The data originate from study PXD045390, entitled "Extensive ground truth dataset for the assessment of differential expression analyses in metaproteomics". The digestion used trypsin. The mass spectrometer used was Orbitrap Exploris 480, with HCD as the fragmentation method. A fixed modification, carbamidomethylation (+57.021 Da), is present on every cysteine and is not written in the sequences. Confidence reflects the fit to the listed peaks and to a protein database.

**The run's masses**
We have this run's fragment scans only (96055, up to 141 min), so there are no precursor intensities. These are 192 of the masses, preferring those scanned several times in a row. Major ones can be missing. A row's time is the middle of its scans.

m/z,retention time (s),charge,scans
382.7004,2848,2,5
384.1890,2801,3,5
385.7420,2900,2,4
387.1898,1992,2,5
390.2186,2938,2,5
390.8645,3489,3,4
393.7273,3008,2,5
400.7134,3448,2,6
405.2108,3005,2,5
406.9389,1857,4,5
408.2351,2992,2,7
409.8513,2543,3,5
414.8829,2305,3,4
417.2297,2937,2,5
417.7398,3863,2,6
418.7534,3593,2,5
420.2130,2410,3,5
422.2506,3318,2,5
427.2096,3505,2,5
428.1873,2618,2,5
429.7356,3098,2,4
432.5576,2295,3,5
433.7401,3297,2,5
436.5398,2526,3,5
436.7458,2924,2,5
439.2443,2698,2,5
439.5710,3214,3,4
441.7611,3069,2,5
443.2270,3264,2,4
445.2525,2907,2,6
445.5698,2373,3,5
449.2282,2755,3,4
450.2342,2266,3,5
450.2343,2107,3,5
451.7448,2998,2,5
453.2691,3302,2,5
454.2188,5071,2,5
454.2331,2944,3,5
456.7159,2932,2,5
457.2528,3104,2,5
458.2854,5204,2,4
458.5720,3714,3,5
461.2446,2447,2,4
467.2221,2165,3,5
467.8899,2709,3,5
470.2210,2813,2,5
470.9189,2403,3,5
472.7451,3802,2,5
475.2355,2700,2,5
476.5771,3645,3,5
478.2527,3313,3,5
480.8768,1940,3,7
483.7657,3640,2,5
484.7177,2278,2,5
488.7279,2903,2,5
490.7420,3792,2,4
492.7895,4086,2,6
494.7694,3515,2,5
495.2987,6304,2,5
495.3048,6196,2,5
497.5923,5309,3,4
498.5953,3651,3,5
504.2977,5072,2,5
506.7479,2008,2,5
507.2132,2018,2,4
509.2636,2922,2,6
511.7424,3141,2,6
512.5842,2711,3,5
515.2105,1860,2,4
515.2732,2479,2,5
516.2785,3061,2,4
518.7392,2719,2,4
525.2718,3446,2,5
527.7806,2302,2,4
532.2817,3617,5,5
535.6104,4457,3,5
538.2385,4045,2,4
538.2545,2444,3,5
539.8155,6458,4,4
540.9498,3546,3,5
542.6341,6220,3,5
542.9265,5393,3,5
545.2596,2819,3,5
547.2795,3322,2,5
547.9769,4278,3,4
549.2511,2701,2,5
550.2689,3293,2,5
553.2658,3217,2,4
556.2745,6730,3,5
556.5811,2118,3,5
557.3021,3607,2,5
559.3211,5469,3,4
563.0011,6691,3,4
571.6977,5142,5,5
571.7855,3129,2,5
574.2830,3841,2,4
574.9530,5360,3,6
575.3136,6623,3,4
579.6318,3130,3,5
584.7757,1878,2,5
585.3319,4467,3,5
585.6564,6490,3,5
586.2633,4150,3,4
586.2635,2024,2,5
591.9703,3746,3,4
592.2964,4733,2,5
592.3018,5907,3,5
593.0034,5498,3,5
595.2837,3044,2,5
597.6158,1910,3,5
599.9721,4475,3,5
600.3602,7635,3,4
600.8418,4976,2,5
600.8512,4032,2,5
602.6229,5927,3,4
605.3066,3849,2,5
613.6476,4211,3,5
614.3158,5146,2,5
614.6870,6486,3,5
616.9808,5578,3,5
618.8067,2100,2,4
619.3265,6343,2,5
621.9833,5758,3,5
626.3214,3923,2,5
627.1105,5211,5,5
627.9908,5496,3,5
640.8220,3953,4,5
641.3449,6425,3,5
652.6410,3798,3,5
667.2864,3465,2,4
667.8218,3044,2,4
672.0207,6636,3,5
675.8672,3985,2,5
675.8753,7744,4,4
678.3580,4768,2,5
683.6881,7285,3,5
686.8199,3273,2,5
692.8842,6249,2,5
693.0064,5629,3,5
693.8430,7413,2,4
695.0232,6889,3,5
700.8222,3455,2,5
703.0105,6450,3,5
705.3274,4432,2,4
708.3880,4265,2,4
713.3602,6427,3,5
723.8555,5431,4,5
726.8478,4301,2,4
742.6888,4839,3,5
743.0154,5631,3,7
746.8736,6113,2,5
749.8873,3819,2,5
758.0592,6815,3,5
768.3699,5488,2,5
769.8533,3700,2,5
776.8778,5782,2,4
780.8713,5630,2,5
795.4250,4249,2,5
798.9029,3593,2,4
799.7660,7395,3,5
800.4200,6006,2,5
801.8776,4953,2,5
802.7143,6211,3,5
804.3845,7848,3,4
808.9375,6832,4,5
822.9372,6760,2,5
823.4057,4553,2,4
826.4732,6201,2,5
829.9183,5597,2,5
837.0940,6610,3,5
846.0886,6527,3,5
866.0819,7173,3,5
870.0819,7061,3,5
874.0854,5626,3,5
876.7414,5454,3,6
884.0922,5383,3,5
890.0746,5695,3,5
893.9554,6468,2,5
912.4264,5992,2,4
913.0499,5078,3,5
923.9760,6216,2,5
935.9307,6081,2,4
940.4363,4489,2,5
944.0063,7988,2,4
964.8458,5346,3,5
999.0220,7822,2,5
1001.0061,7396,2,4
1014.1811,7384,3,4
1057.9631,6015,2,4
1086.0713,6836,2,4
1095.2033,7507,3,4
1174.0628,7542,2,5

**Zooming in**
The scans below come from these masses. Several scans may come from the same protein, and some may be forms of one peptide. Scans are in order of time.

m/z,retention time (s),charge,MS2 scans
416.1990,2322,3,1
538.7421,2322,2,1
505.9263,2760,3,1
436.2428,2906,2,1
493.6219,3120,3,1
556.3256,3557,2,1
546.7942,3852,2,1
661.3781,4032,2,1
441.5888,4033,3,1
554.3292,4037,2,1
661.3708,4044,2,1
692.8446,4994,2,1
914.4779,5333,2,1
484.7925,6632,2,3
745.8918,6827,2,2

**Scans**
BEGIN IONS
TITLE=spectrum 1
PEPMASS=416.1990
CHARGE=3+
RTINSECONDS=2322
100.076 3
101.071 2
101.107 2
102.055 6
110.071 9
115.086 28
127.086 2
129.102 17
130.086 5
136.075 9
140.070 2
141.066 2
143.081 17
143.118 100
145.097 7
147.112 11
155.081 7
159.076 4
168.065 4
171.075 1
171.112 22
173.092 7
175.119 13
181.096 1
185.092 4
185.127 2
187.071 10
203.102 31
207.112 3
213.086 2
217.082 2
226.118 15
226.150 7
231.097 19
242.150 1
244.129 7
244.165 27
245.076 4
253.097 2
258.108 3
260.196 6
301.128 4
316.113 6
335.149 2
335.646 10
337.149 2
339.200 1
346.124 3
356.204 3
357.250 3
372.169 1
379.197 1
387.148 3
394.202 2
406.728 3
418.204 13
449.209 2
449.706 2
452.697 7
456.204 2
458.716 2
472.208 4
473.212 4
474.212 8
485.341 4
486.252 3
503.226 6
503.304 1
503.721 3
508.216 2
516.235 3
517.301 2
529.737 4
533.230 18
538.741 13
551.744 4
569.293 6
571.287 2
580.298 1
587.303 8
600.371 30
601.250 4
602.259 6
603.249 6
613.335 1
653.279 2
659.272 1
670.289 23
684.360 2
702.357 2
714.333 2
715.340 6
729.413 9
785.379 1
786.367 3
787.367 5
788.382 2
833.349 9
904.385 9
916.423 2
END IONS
What each peak is: 175.12 -> y1 +R; 181.10 -> y3++ +AD; 418.20 -> y4 +G; 533.23 -> y5 +D; 670.29 -> y6 +H; 335.65 -> y6++; 833.35 -> y7 +Y; 904.39 -> y8 +A; 452.70 -> y8++; 503.23 -> y9++ +T; 538.74 -> y10++ +A; 171.11 -> b2 +GI; 242.15 -> b3 +A; 529.74 -> y10-H2O++; 143.12 -> a2; 226.12 -> internal ATA-H2O; 244.13 -> internal ATA; 372.17 -> internal AYH; 473.21 -> internal TAYH; 110.07 -> Imm-H; 136.08 -> Imm-Y
Call: GIATAYHDGADR
Probability correct: 0.99
Source protein: Fatty aldehyde dehydrogenase (pRL120235, Q1M4M4, Rhizobium johnstonii)

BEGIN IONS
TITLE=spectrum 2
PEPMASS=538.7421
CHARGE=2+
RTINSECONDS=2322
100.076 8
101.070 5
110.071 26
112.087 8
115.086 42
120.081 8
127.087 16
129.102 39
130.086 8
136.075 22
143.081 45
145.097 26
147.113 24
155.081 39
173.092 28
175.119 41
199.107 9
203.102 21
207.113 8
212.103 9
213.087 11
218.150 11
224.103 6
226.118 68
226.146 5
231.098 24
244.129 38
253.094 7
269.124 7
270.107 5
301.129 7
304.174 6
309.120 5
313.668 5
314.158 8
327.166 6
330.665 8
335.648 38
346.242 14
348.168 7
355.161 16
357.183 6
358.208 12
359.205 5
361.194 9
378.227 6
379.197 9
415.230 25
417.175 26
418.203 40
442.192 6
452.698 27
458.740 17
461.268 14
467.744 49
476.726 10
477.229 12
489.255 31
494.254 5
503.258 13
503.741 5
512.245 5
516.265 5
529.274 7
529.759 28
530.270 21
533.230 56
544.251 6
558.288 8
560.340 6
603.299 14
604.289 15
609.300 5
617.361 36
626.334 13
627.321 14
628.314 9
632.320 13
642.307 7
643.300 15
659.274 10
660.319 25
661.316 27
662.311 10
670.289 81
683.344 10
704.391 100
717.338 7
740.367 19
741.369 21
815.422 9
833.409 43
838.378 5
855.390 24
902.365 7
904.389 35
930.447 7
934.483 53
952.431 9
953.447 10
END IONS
Relative to scan 1, the neutral mass is about 170.11 Da lighter. The peaks in common include that scan's y1, y4, y5, y6, y6++, y8 and y8++.
What each peak is: 175.12 -> y1 +R; 418.20 -> y4 +GAD; 533.23 -> y5 +D; 670.29 -> y6 +H; 335.65 -> y6++; 904.39 -> y8 +AY; 452.70 -> y8++; 173.09 -> b2 +AT; 244.13 -> b3 +A; 544.25 -> b5 +YH; 659.27 -> b6 +D; 902.37 -> b9 +GAD; 155.08 -> b2-H2O; 226.12 -> b3-H2O; 145.10 -> a2; 110.07 -> Imm-H; 112.09 -> Imm-R-NH3; 136.08 -> Imm-Y
Call: ATAYHDGADR
Probability correct: 0.99
Source protein: Fatty aldehyde dehydrogenase (pRL120235, Q1M4M4, Rhizobium johnstonii)

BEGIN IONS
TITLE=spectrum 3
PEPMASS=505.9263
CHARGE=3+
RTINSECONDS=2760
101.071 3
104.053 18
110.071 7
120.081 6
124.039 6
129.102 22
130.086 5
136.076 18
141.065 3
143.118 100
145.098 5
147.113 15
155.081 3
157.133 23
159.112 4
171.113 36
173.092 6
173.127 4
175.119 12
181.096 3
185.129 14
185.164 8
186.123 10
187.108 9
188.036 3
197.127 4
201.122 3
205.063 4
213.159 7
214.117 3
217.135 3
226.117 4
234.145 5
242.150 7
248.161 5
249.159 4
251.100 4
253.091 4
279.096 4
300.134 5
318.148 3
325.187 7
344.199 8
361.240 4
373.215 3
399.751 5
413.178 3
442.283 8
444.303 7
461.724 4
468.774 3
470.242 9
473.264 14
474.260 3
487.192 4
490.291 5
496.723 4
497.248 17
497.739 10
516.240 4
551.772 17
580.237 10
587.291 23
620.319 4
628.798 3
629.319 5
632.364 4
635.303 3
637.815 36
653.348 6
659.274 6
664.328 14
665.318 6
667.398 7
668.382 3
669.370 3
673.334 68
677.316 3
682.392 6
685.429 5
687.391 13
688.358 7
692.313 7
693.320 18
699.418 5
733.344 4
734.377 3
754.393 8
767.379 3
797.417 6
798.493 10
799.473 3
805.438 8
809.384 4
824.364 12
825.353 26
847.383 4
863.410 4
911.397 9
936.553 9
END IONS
Against scan 1, this peptide measures about 269.18 Da heavier. Recurring here: that scan's b2, b3 and y1. Shifted by that mass, divided by the ion's charge: scan 1's y4 to 687.39 (y6 here), y6++ to 470.24 (y8++ here), y8++ to 587.29 (y10++ here), y9++ to 637.82 (y11++ here), y10++ to 673.33 (y12++ here).
What each peak is: 175.12 -> y1 +R; 444.30 -> y3 +RL; 687.39 -> y6 +GAD; 344.20 -> y6++; 470.24 -> y8++ +HD; 551.77 -> y9++ +Y; 587.29 -> y10++ +A; 637.82 -> y11++ +T; 673.33 -> y12++ +A; 171.11 -> b2 +GI; 242.15 -> b3 +A; 461.72 -> y8-NH3++; 664.33 -> y12-H2O++; 325.19 -> b4-H2O; 143.12 -> a2; 145.10 -> internal AT-CO; 155.08 -> internal AT-H2O; 157.13 -> internal IA-CO; 173.09 -> internal AT; 185.13 -> internal IA; 253.09 -> internal HD; 487.19 -> internal AYHD; 110.07 -> Imm-H; 136.08 -> Imm-Y
Call: GIATAYHDGADRLR
Probability correct: 0.99
Source protein: Fatty aldehyde dehydrogenase (pRL120235, Q1M4M4, Rhizobium johnstonii)

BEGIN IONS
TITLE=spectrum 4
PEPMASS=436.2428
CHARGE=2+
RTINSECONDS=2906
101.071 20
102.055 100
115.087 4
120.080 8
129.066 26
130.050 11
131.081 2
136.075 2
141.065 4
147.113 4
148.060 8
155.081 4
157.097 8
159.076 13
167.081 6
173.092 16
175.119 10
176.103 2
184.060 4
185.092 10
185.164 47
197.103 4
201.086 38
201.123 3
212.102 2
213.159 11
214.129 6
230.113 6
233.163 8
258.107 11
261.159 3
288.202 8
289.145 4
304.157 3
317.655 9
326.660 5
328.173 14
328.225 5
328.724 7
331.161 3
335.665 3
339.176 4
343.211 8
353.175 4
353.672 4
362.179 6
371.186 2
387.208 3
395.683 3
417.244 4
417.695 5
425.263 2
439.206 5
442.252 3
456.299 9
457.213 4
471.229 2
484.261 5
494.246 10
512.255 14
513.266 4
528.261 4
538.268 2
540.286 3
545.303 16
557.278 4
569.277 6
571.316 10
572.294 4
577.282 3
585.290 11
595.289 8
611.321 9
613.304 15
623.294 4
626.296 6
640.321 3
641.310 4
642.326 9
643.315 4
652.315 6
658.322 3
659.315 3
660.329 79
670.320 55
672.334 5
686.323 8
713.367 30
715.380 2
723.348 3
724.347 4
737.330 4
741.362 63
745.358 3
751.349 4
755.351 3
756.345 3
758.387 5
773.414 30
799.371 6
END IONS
What each peak is: 175.12 -> y1 +R; 288.20 -> y2 +I; 425.26 -> y3 +H; 540.29 -> y4 +D; 611.32 -> y5 +A; 758.39 -> y6 +F; 261.16 -> b2 +LF; 741.36 -> y6-NH3; 371.19 -> y6-NH3++; 233.16 -> a2; 120.08 -> Imm-F
Call: LFADHIR
Probability correct: 0.80
Lower-ranked matches: something unlisted 0.20
Source protein: Fatty aldehyde dehydrogenase (pRL120235, Q1M4M4, Rhizobium johnstonii), if the peptide is right

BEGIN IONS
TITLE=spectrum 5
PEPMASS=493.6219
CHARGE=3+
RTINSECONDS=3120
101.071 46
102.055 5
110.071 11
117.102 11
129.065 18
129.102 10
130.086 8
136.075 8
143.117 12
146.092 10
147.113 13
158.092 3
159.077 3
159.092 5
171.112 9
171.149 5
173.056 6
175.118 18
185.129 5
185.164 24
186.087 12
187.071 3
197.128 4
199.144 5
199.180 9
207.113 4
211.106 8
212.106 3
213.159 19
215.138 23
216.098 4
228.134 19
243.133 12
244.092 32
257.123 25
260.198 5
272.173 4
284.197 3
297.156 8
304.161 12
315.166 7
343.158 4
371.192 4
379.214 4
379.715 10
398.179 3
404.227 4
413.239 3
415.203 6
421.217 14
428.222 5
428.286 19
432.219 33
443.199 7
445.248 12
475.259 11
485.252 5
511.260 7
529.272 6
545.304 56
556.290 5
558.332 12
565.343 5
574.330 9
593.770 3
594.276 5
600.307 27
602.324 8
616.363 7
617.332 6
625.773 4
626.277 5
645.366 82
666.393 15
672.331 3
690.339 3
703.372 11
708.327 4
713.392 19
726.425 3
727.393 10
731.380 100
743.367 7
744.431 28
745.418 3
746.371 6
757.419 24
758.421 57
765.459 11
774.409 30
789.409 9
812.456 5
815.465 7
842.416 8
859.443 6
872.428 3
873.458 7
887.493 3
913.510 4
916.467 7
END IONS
What each peak is: 147.11 -> y1 +K; 260.20 -> y2 +I; 428.29 -> y4 +PA; 565.34 -> y5 +H; 666.39 -> y6 +T; 765.46 -> y7 +V; 428.22 -> b4; 529.27 -> b5 +T; 600.31 -> b6 +A; 713.39 -> b7 +L; 812.46 -> b8 +V; 913.51 -> b9 +T; 129.10 -> y1-H2O; 130.09 -> y1-NH3; 511.26 -> b5-H2O; 110.07 -> Imm-H
Call: RDVGTALVTHPAIK at M+1
Probability correct: 0.90
Source protein: Fatty aldehyde dehydrogenase (pRL120235, Q1M4M4, Rhizobium johnstonii)

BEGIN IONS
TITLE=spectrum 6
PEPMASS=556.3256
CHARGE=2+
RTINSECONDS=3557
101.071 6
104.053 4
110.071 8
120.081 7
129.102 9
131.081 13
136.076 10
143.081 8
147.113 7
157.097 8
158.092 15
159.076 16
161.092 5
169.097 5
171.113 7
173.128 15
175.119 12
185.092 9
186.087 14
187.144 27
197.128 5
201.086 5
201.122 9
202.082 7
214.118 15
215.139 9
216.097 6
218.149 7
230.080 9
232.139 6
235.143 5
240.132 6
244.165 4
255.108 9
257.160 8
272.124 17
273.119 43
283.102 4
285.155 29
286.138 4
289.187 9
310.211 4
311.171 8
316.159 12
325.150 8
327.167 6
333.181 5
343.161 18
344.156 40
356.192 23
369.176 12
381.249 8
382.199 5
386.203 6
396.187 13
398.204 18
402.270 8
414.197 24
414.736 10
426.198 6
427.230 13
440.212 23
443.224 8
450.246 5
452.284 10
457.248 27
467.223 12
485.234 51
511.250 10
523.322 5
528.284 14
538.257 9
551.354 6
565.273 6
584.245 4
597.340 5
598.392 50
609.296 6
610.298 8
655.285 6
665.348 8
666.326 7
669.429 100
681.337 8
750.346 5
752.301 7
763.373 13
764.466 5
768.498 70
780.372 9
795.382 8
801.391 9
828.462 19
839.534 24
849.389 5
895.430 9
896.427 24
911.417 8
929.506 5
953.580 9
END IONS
What each peak is: 147.11 -> y1 +K; 218.15 -> y2 +A; 289.19 -> y3 +A; 402.27 -> y4 +L; 598.39 -> y6 +PV; 669.43 -> y7 +A; 768.50 -> y8 +V; 839.53 -> y9 +A; 953.58 -> y10 +N; 159.08 -> b2 +AS; 273.12 -> b3 +N; 344.16 -> b4 +A; 443.22 -> b5 +V; 129.10 -> y1-H2O; 201.12 -> y2-NH3; 255.11 -> b3-H2O; 426.20 -> b5-NH3; 131.08 -> a2; 316.16 -> a4; 285.16 -> internal NAV; 310.21 -> internal PVL; 356.19 -> internal NAVA; 381.25 -> internal APVL; 452.28 -> internal PVLAA
Call: ASNAVAPVLAAK
Probability correct: 0.99
Source protein: Fatty aldehyde dehydrogenase (pRL120235, Q1M4M4, Rhizobium johnstonii)

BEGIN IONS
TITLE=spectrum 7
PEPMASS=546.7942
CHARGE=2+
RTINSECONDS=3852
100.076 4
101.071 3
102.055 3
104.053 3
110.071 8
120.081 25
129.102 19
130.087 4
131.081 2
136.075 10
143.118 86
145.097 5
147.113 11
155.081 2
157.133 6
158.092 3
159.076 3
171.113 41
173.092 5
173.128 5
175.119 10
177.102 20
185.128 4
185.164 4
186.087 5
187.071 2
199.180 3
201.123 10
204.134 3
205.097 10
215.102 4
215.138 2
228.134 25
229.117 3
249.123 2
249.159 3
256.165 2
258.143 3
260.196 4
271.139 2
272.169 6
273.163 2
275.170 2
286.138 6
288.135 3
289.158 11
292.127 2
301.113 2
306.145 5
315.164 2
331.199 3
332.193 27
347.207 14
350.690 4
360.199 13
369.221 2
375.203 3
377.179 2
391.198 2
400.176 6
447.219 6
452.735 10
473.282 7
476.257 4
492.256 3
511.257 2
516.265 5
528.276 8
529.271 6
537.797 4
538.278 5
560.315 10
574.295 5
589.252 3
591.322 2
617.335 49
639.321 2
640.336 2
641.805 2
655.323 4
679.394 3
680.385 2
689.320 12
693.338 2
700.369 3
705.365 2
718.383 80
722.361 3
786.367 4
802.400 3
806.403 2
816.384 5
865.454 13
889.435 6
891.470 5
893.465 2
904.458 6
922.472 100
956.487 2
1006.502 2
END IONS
What each peak is: 175.12 -> y1 +R; 289.16 -> y3 +GG; 360.20 -> y4 +A; 473.28 -> y5 +L; 560.32 -> y6 +S; 617.34 -> y7 +G; 718.38 -> y8 +T; 865.45 -> y9 +F; 922.47 -> y10 +G; 171.11 -> b2 +AV; 228.13 -> b3 +G; 375.20 -> b4 +F; 158.09 -> y1-NH3; 700.37 -> y8-H2O; 350.69 -> y8-H2O++; 904.46 -> y10-H2O; 452.74 -> y10-H2O++; 143.12 -> a2; 347.21 -> a4; 538.28 -> p-NH3++; 131.08 -> internal TG-CO; 157.13 -> internal LA-CO; 159.08 -> internal TG; 173.13 -> internal SL-CO; 177.10 -> internal GF-CO; 185.13 -> internal LA; 186.09 -> internal AGG; 201.12 -> internal SL; 205.10 -> internal GF; 249.12 -> internal FT; 258.14 -> internal GSL; 288.14 -> internal GFT-H2O; 306.15 -> internal GFT; 120.08 -> Imm-F
Call: AVGFTGSLAGGR
Probability correct: 0.99
Source protein: Fatty aldehyde dehydrogenase (pRL120235, Q1M4M4, Rhizobium johnstonii)

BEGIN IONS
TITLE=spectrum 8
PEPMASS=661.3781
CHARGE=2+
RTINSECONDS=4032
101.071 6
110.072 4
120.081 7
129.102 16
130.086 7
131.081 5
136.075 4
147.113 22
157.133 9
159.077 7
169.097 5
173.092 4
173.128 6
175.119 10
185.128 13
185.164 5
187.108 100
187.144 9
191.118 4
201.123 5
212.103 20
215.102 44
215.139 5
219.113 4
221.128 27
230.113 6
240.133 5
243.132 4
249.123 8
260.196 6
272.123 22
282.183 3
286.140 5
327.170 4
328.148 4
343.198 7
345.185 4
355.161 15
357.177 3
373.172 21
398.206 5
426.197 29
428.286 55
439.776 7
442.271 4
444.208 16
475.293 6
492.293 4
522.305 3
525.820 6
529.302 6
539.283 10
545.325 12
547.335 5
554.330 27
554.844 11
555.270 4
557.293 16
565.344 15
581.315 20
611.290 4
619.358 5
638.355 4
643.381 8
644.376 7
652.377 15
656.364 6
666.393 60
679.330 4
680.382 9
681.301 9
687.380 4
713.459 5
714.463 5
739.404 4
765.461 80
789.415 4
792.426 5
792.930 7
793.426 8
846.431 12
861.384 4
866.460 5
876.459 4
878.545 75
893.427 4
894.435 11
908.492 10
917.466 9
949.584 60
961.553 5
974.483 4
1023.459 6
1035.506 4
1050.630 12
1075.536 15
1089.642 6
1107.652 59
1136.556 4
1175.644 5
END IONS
What each peak is: 147.11 -> y1 +K; 260.20 -> y2 +I; 428.29 -> y4 +PA; 565.34 -> y5 +H; 666.39 -> y6 +T; 765.46 -> y7 +V; 878.55 -> y8 +L; 439.78 -> y8++; 949.58 -> y9 +A; 475.29 -> y9++; 1050.63 -> y10 +T; 525.82 -> y10++; 1107.65 -> y11 +G; 554.33 -> y11++; 215.10 -> b2 +DV; 272.12 -> b3 +G; 373.17 -> b4 +T; 444.21 -> b5 +A; 557.29 -> b6 +L; 656.36 -> b7 +V; 1175.64 -> b12; 129.10 -> y1-H2O; 130.09 -> y1-NH3; 1089.64 -> y11-H2O; 545.33 -> y11-H2O++; 355.16 -> b4-H2O; 426.20 -> b5-H2O; 539.28 -> b6-H2O; 638.36 -> b7-H2O; 739.40 -> b8-H2O; 876.46 -> b9-H2O; 187.11 -> a2; 529.30 -> a6; 652.38 -> p-H2O++; 131.08 -> internal GT-CO; 157.13 -> internal AL-CO; 159.08 -> internal GT; 169.10 -> internal PA; 173.09 -> internal TA; 173.13 -> internal VT-CO; 185.13 -> internal AL; 201.12 -> internal VT; 212.10 -> internal GTA-H2O; 230.11 -> internal GTA; 282.18 -> internal PAI; 343.20 -> internal GTAL; 110.07 -> Imm-H
Call: DVGTALVTHPAIK
Probability correct: 0.99
Source protein: Fatty aldehyde dehydrogenase (pRL120235, Q1M4M4, Rhizobium johnstonii)
Another precursor seems to contribute: TFGTAGEGELSVR/2 at m/z 662.33, with 175.12 -> y1; 249.12 -> b2; 789.42 -> y7; 846.43 -> y8; 917.47 -> y9; 1075.54 -> y11

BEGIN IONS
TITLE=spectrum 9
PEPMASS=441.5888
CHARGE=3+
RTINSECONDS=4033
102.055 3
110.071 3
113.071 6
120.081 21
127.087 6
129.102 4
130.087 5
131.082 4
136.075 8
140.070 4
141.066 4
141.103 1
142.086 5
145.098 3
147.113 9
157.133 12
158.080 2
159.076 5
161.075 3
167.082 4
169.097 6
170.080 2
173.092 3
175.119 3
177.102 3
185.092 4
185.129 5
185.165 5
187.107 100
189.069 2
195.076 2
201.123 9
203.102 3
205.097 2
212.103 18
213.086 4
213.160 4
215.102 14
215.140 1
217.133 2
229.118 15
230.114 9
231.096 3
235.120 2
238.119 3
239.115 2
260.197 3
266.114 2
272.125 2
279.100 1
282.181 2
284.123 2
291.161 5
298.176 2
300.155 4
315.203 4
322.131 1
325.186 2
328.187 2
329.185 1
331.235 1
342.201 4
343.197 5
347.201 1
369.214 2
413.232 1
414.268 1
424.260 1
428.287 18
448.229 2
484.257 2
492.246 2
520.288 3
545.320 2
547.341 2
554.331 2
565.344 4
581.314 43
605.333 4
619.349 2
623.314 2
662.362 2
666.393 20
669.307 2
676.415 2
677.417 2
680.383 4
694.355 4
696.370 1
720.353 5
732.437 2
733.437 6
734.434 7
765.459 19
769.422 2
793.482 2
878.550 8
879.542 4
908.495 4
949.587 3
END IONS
What each peak is: 147.11 -> y1 +K; 260.20 -> y2 +I; 331.24 -> y3 +A; 428.29 -> y4 +P; 565.34 -> y5 +H; 666.39 -> y6 +T; 765.46 -> y7 +V; 878.55 -> y8 +L; 949.59 -> y9 +A; 554.33 -> y11++ +GT; 215.10 -> b2 +DV; 272.13 -> b3 +G; 129.10 -> y1-H2O; 130.09 -> y1-NH3; 325.19 -> y6-NH3++; 545.32 -> y11-H2O++; 187.11 -> a2; 212.10 -> internal GTA-H2O; 230.11 -> internal GTA; 282.18 -> internal PAI; 329.19 -> internal VGTA; 343.20 -> internal GTAL; 110.07 -> Imm-H
Call: DVGTALVTHPAIK at M+1
Probability correct: 0.99
Source protein: Fatty aldehyde dehydrogenase (pRL120235, Q1M4M4, Rhizobium johnstonii)

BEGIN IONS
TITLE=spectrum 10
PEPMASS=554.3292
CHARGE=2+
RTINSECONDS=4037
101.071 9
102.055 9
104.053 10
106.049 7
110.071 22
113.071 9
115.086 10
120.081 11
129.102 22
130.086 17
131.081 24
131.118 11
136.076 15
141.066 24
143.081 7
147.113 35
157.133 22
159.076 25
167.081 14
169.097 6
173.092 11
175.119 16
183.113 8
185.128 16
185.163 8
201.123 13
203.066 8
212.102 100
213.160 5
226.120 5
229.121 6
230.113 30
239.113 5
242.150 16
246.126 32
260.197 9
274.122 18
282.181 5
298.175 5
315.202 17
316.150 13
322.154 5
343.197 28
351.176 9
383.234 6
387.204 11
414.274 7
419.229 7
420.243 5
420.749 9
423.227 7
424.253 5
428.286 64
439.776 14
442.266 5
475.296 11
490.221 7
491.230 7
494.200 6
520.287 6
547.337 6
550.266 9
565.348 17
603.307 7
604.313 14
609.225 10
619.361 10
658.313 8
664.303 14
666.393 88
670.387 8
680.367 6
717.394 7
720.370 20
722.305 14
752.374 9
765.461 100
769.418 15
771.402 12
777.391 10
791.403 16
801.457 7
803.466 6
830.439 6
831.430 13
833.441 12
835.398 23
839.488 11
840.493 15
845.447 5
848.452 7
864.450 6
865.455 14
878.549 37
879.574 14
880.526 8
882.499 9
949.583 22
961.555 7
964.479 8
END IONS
Against scan 8, the neutral mass is about 214.10 Da lighter. Shared peaks include scan 8's y4, y5, y6, y7, y8, y8++, y9 and y9++. Moved by the same mass: scan 8's b4 to 159.08 (b2 here), b5 to 230.11 (b3 here), b6 to 343.20 (b4 here), b7 to 442.27 (b5 here), b12 to 961.56 (b10 here).
What each peak is: 147.11 -> y1 +K; 260.20 -> y2 +I; 428.29 -> y4 +PA; 565.35 -> y5 +H; 666.39 -> y6 +T; 765.46 -> y7 +V; 383.23 -> y7++; 878.55 -> y8 +L; 439.78 -> y8++; 949.58 -> y9 +A; 475.30 -> y9++; 159.08 -> b2 +GT; 230.11 -> b3 +A; 343.20 -> b4 +L; 442.27 -> b5 +V; 680.37 -> b7 +TH; 961.56 -> b10 +PAI; 129.10 -> y1-H2O; 130.09 -> y1-NH3; 141.07 -> b2-H2O; 212.10 -> b3-H2O; 424.25 -> b5-H2O; 131.08 -> a2; 315.20 -> a4; 414.27 -> a5; 157.13 -> internal AL-CO; 169.10 -> internal PA; 173.09 -> internal TA; 183.11 -> internal VT-H2O; 185.13 -> internal AL; 185.16 -> internal LV-CO; 201.12 -> internal VT; 213.16 -> internal LV; 239.11 -> internal TH; 282.18 -> internal PAI; 110.07 -> Imm-H
Call: GTALVTHPAIK
Probability correct: 0.99
Source protein: Fatty aldehyde dehydrogenase (pRL120235, Q1M4M4, Rhizobium johnstonii)

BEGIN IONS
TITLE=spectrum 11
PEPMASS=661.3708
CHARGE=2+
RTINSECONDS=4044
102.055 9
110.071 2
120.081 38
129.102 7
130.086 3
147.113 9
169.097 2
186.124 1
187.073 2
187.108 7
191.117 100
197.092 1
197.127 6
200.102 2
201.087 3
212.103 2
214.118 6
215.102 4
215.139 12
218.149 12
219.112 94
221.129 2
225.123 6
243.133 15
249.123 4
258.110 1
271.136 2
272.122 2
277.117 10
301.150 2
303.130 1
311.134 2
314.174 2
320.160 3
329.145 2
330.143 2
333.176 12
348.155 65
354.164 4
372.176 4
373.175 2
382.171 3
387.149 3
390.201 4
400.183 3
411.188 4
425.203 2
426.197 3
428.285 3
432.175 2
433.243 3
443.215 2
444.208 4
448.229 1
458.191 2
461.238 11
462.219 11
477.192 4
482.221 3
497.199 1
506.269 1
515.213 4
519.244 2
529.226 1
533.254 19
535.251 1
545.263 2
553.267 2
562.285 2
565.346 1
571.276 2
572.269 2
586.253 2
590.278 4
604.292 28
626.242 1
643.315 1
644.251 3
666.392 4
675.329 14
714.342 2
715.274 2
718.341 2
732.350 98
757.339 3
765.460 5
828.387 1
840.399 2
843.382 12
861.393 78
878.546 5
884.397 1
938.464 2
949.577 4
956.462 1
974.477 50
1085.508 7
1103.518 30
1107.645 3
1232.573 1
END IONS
The same precursor as scan 8 and at about the same time. The peaks in common include scan 8's y1, y4, y5, y6, y7, y8, y9 and y11.
What each peak is: 147.11 -> y1 +K; 428.29 -> y4 +PAI; 565.35 -> y5 +H; 666.39 -> y6 +T; 765.46 -> y7 +V; 878.55 -> y8 +L; 949.58 -> y9 +A; 1107.65 -> y11 +GT; 215.10 -> b2 +DV; 272.12 -> b3 +G; 373.18 -> b4 +T; 444.21 -> b5 +A; 129.10 -> y1-H2O; 130.09 -> y1-NH3; 197.09 -> b2-H2O; 426.20 -> b5-H2O; 187.11 -> a2; 110.07 -> Imm-H
Call: DVGTALVTHPAIK
Probability correct: 0.90
Source protein: Fatty aldehyde dehydrogenase (pRL120235, Q1M4M4, Rhizobium johnstonii)
Another precursor seems to contribute: AFELEGAAAEDAK/2 at m/z 661.32, with 218.15 -> y2; 219.11 -> b2; 333.18 -> y3; 348.16 -> b3; 461.24 -> b4; 462.22 -> y4; 533.25 -> y5; 590.28 -> b5; 604.29 -> y6; 675.33 -> y7; 718.34 -> b7; 732.35 -> y8; 861.39 -> y9; 974.48 -> y10; 1103.52 -> y11

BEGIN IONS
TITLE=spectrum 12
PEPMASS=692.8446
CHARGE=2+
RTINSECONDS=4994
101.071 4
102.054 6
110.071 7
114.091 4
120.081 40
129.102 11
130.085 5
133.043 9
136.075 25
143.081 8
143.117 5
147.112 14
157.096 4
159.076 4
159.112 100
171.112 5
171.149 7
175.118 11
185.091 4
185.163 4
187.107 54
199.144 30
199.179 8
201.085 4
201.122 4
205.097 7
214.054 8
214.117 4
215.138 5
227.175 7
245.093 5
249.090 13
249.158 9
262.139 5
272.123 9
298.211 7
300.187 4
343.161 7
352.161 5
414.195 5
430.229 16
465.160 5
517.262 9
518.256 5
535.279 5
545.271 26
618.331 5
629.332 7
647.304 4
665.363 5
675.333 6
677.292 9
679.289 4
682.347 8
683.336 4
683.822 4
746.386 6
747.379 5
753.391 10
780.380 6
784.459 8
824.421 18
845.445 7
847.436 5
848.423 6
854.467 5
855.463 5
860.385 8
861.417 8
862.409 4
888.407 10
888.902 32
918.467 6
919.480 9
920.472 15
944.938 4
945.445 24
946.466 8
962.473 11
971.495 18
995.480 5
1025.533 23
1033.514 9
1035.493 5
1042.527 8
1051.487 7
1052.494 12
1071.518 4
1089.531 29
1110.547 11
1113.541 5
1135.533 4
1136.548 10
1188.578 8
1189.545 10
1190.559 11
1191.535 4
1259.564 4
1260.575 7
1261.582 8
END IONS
What each peak is: 175.12 -> y1 +R; 535.28 -> y5; 682.35 -> y6 +F; 753.39 -> y7 +A; 824.42 -> y8 +A; 971.50 -> y9 +F; 1042.53 -> y10 +A; 143.08 -> b2 +AA; 272.12 -> b3 +E; 343.16 -> b4 +A; 414.20 -> b5 +A; 518.26 -> y5-NH3; 102.05 -> Imm-E; 120.08 -> Imm-F
Call: AAEAAFAAFSATTR
Probability correct: 0.90
Source protein: Fatty aldehyde dehydrogenase (pRL120235, Q1M4M4, Rhizobium johnstonii)
Another precursor seems to contribute: SVLGCANLAHGFAVCSPADK/3 at m/z 692.00, with 147.11 -> y1; 187.11 -> b2; 262.14 -> y2; 430.23 -> y4; 517.26 -> y5; 677.29 -> y6; 1051.49 -> y10

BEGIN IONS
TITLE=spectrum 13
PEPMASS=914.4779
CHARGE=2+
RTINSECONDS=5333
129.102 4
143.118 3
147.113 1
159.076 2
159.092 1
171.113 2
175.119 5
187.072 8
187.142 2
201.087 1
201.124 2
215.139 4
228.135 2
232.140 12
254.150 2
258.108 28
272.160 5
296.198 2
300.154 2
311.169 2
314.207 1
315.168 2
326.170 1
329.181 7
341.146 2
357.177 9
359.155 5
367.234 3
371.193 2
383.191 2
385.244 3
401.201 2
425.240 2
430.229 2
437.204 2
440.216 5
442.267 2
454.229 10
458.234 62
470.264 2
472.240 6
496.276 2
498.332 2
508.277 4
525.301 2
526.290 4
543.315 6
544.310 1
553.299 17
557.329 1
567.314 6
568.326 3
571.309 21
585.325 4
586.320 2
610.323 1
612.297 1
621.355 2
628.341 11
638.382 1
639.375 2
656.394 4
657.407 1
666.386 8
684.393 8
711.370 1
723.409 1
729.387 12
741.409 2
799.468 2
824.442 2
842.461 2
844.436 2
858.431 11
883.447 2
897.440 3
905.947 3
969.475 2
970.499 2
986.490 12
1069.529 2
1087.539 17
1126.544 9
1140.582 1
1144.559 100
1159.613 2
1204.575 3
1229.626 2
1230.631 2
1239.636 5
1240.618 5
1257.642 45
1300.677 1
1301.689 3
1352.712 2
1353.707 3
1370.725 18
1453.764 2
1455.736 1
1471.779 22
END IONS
What each peak is: 175.12 -> y1 +R; 232.14 -> y2 +G; 458.23 -> y4 +PE; 628.34 -> y6 +GL; 729.39 -> y7 +T; 858.43 -> y8 +E; 986.49 -> y9 +Q; 1087.54 -> y10 +T; 1144.56 -> y11 +G; 1471.78 -> y14 +TLI; 187.07 -> b2 +GE; 258.11 -> b3 +A; 357.18 -> b4 +V; 571.31 -> b6 +TL; 684.39 -> b7 +I; 741.41 -> b8 +G; 842.46 -> b9 +T; 1257.64 -> b13; 1370.73 -> b14 +L; 1069.53 -> y10-H2O; 1126.54 -> y11-H2O; 1453.76 -> y14-H2O; 440.22 -> b5-H2O; 553.30 -> b6-H2O; 666.39 -> b7-H2O; 723.41 -> b8-H2O; 1352.71 -> b14-H2O; 159.08 -> a2; 329.18 -> a4; 543.32 -> a6; 656.39 -> a7; 143.12 -> internal AV-CO; 171.11 -> internal AV; 187.14 -> internal TL-CO; 201.09 -> internal EA; 201.12 -> internal VT; 215.14 -> internal TL; 254.15 -> internal AVT-H2O; 272.16 -> internal AVT; 296.20 -> internal VTL-H2O; 300.15 -> internal EAV; 314.21 -> internal VTL; 341.15 -> internal TQE-H2O; 359.16 -> internal TQE; 385.24 -> internal AVTL; 401.20 -> internal EAVT; 1353.71 -> b14-H2O isotope
Call: GEAVTLIGTQETGLPEGR
Probability correct: 0.99
Source protein: Fatty aldehyde dehydrogenase (pRL120235, Q1M4M4, Rhizobium johnstonii)

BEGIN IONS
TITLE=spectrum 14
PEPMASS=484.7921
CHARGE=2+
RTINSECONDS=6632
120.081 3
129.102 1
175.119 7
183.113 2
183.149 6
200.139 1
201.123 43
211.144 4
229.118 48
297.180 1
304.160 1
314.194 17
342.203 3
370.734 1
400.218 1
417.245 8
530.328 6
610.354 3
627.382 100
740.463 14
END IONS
What each peak is: 175.12 -> y1 +R; 304.16 -> y2 +E; 417.25 -> y3 +L; 530.33 -> y4 +I; 627.38 -> y5 +P; 314.19 -> y5++; 740.46 -> y6 +L; 370.73 -> y6++; 229.12 -> b2 +DL; 342.20 -> b3 +L; 400.22 -> y3-NH3; 610.35 -> y5-NH3; 201.12 -> a2; 183.15 -> internal LP-CO; 211.14 -> internal LP
Call: DLLPILER
Probability correct: 0.90
Lower-ranked matches: EVLPLLER 0.10
More than one peptide fits the precursor and some of the fragments.
Source protein: Fatty aldehyde dehydrogenase (pRL120235, Q1M4M4, Rhizobium johnstonii)

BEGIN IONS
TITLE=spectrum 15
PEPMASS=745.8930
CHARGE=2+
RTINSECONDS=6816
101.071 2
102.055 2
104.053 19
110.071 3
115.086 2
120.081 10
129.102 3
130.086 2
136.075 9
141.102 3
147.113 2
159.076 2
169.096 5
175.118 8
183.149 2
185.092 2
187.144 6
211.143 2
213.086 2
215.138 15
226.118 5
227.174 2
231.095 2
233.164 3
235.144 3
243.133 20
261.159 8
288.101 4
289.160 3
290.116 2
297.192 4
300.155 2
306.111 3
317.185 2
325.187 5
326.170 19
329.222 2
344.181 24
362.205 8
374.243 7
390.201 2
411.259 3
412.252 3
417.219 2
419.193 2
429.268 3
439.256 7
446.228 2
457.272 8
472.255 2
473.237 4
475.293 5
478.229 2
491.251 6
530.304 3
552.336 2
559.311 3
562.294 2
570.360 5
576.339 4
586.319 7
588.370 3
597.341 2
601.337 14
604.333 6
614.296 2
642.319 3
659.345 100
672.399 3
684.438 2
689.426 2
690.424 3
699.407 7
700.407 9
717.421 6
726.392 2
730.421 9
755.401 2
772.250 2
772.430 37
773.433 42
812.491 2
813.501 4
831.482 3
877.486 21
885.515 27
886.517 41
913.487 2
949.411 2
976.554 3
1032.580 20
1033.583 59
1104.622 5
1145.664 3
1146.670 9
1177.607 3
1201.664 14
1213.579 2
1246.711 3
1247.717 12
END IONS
What each peak is: 175.12 -> y1 +R; 289.16 -> y3 +GG; 417.22 -> y4 +Q; 530.30 -> y5 +I; 730.42 -> y7 +SL; 877.49 -> y8 +F; 976.55 -> y9 +V; 1033.58 -> y10 +G; 1104.62 -> y11 +A; 1201.66 -> y12 +P; 601.34 -> y12++; 159.08 -> b2 +TG; 290.12 -> b3 +M; 614.30 -> b7; 226.12 -> internal PAG; 325.19 -> internal PAGV; 412.25 -> internal LIQG; 472.26 -> internal PAGVF; 101.07 -> Imm-Q; 104.05 -> Imm-M; 120.08 -> Imm-F
Call: TGMPAGVFSLIQGGR
Probability correct: 0.99
Source protein: Fatty aldehyde dehydrogenase (pRL120235, Q1M4M4, Rhizobium johnstonii)
Another precursor seems to contribute: LETLFLLPASQTR/2 at m/z 744.92, with 243.13 -> b2; 344.18 -> b3; 562.29 -> y5; 604.33 -> b5; 659.35 -> y6; 717.42 -> b6; 772.43 -> y7; 885.52 -> y8; 1032.58 -> y9; 1145.66 -> y10; 1246.71 -> y11

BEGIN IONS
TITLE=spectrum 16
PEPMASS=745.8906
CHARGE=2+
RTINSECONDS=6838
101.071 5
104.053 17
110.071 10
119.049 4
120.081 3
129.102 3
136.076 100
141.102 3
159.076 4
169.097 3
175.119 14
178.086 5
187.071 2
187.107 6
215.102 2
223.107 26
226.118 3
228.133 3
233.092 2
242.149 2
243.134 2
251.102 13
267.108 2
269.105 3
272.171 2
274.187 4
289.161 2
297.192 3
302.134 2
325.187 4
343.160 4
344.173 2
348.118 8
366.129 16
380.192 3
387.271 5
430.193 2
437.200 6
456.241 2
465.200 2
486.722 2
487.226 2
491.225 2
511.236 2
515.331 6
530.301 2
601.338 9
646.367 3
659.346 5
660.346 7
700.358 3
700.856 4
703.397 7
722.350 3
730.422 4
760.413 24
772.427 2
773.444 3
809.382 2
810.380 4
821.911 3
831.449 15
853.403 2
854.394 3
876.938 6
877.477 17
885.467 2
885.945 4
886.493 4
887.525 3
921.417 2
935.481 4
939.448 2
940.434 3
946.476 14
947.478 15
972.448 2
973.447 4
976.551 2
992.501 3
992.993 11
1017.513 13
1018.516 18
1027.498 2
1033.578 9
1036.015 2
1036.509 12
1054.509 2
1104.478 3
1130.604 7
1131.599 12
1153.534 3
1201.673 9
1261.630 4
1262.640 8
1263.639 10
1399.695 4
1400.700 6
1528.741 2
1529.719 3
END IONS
Same precursor as scan 15 and at about the same time. Shared peaks include that scan's y3, y5, y7, y8, y9, y10, y12 and y12++.
What each peak is: 175.12 -> y1 +R; 289.16 -> y3 +GG; 530.30 -> y5 +IQ; 730.42 -> y7 +SL; 877.48 -> y8 +F; 976.55 -> y9 +V; 1033.58 -> y10 +G; 1201.67 -> y12 +PA; 601.34 -> y12++; 159.08 -> b2 +TG; 101.07 -> Imm-Q; 104.05 -> Imm-M; 120.08 -> Imm-F
Call: TGMPAGVFSLIQGGR
Probability correct: 0.90
Source protein: Fatty aldehyde dehydrogenase (pRL120235, Q1M4M4, Rhizobium johnstonii)
Another precursor seems to contribute: YSDVQLEHMLADAGGMQLVR/3 at m/z 745.03, with 251.10 -> b2; 274.19 -> y2; 366.13 -> b3; 387.27 -> y3; 465.20 -> b4; 515.33 -> y4; 646.37 -> y5; 760.41 -> y7; 831.45 -> y8; 946.48 -> y9; 1017.51 -> y10; 1130.60 -> y11; 1261.63 -> y12

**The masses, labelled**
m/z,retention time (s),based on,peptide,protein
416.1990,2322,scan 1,GIATAYHDGADR,Fatty aldehyde dehydrogenase (Q1M4M4)
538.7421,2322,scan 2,ATAYHDGADR,Fatty aldehyde dehydrogenase (Q1M4M4)
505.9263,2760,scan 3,GIATAYHDGADRLR,Fatty aldehyde dehydrogenase (Q1M4M4)
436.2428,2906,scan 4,LFADHIR (uncertain),"Fatty aldehyde dehydrogenase (Q1M4M4), if the peptide is right"
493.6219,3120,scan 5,RDVGTALVTHPAIK at M+1,Fatty aldehyde dehydrogenase (Q1M4M4)
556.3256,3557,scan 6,ASNAVAPVLAAK,Fatty aldehyde dehydrogenase (Q1M4M4)
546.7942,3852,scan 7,AVGFTGSLAGGR,Fatty aldehyde dehydrogenase (Q1M4M4)
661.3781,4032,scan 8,DVGTALVTHPAIK,Fatty aldehyde dehydrogenase (Q1M4M4)
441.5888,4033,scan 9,DVGTALVTHPAIK at M+1,Fatty aldehyde dehydrogenase (Q1M4M4)
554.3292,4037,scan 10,GTALVTHPAIK,Fatty aldehyde dehydrogenase (Q1M4M4)
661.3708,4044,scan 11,DVGTALVTHPAIK,Fatty aldehyde dehydrogenase (Q1M4M4)
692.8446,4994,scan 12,AAEAAFAAFSATTR,Fatty aldehyde dehydrogenase (Q1M4M4)
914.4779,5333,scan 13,GEAVTLIGTQETGLPEGR,Fatty aldehyde dehydrogenase (Q1M4M4)
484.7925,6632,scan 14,DLLPILER,Fatty aldehyde dehydrogenase (Q1M4M4)
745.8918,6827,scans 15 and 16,TGMPAGVFSLIQGGR,Fatty aldehyde dehydrogenase (Q1M4M4)

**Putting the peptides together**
- Scans 1, 2, 3, 5, 6, 7, 8, 9, 10, 11, 12, 13, 14, 15 and 16: 12 peptides of Fatty aldehyde dehydrogenase (pRL120235, Q1M4M4, Rhizobium johnstonii). These scans cover residues 48-61, 79-96, 205-245, 337-362 and 433-440 of its 505 residues. Scan 4 may belong here too.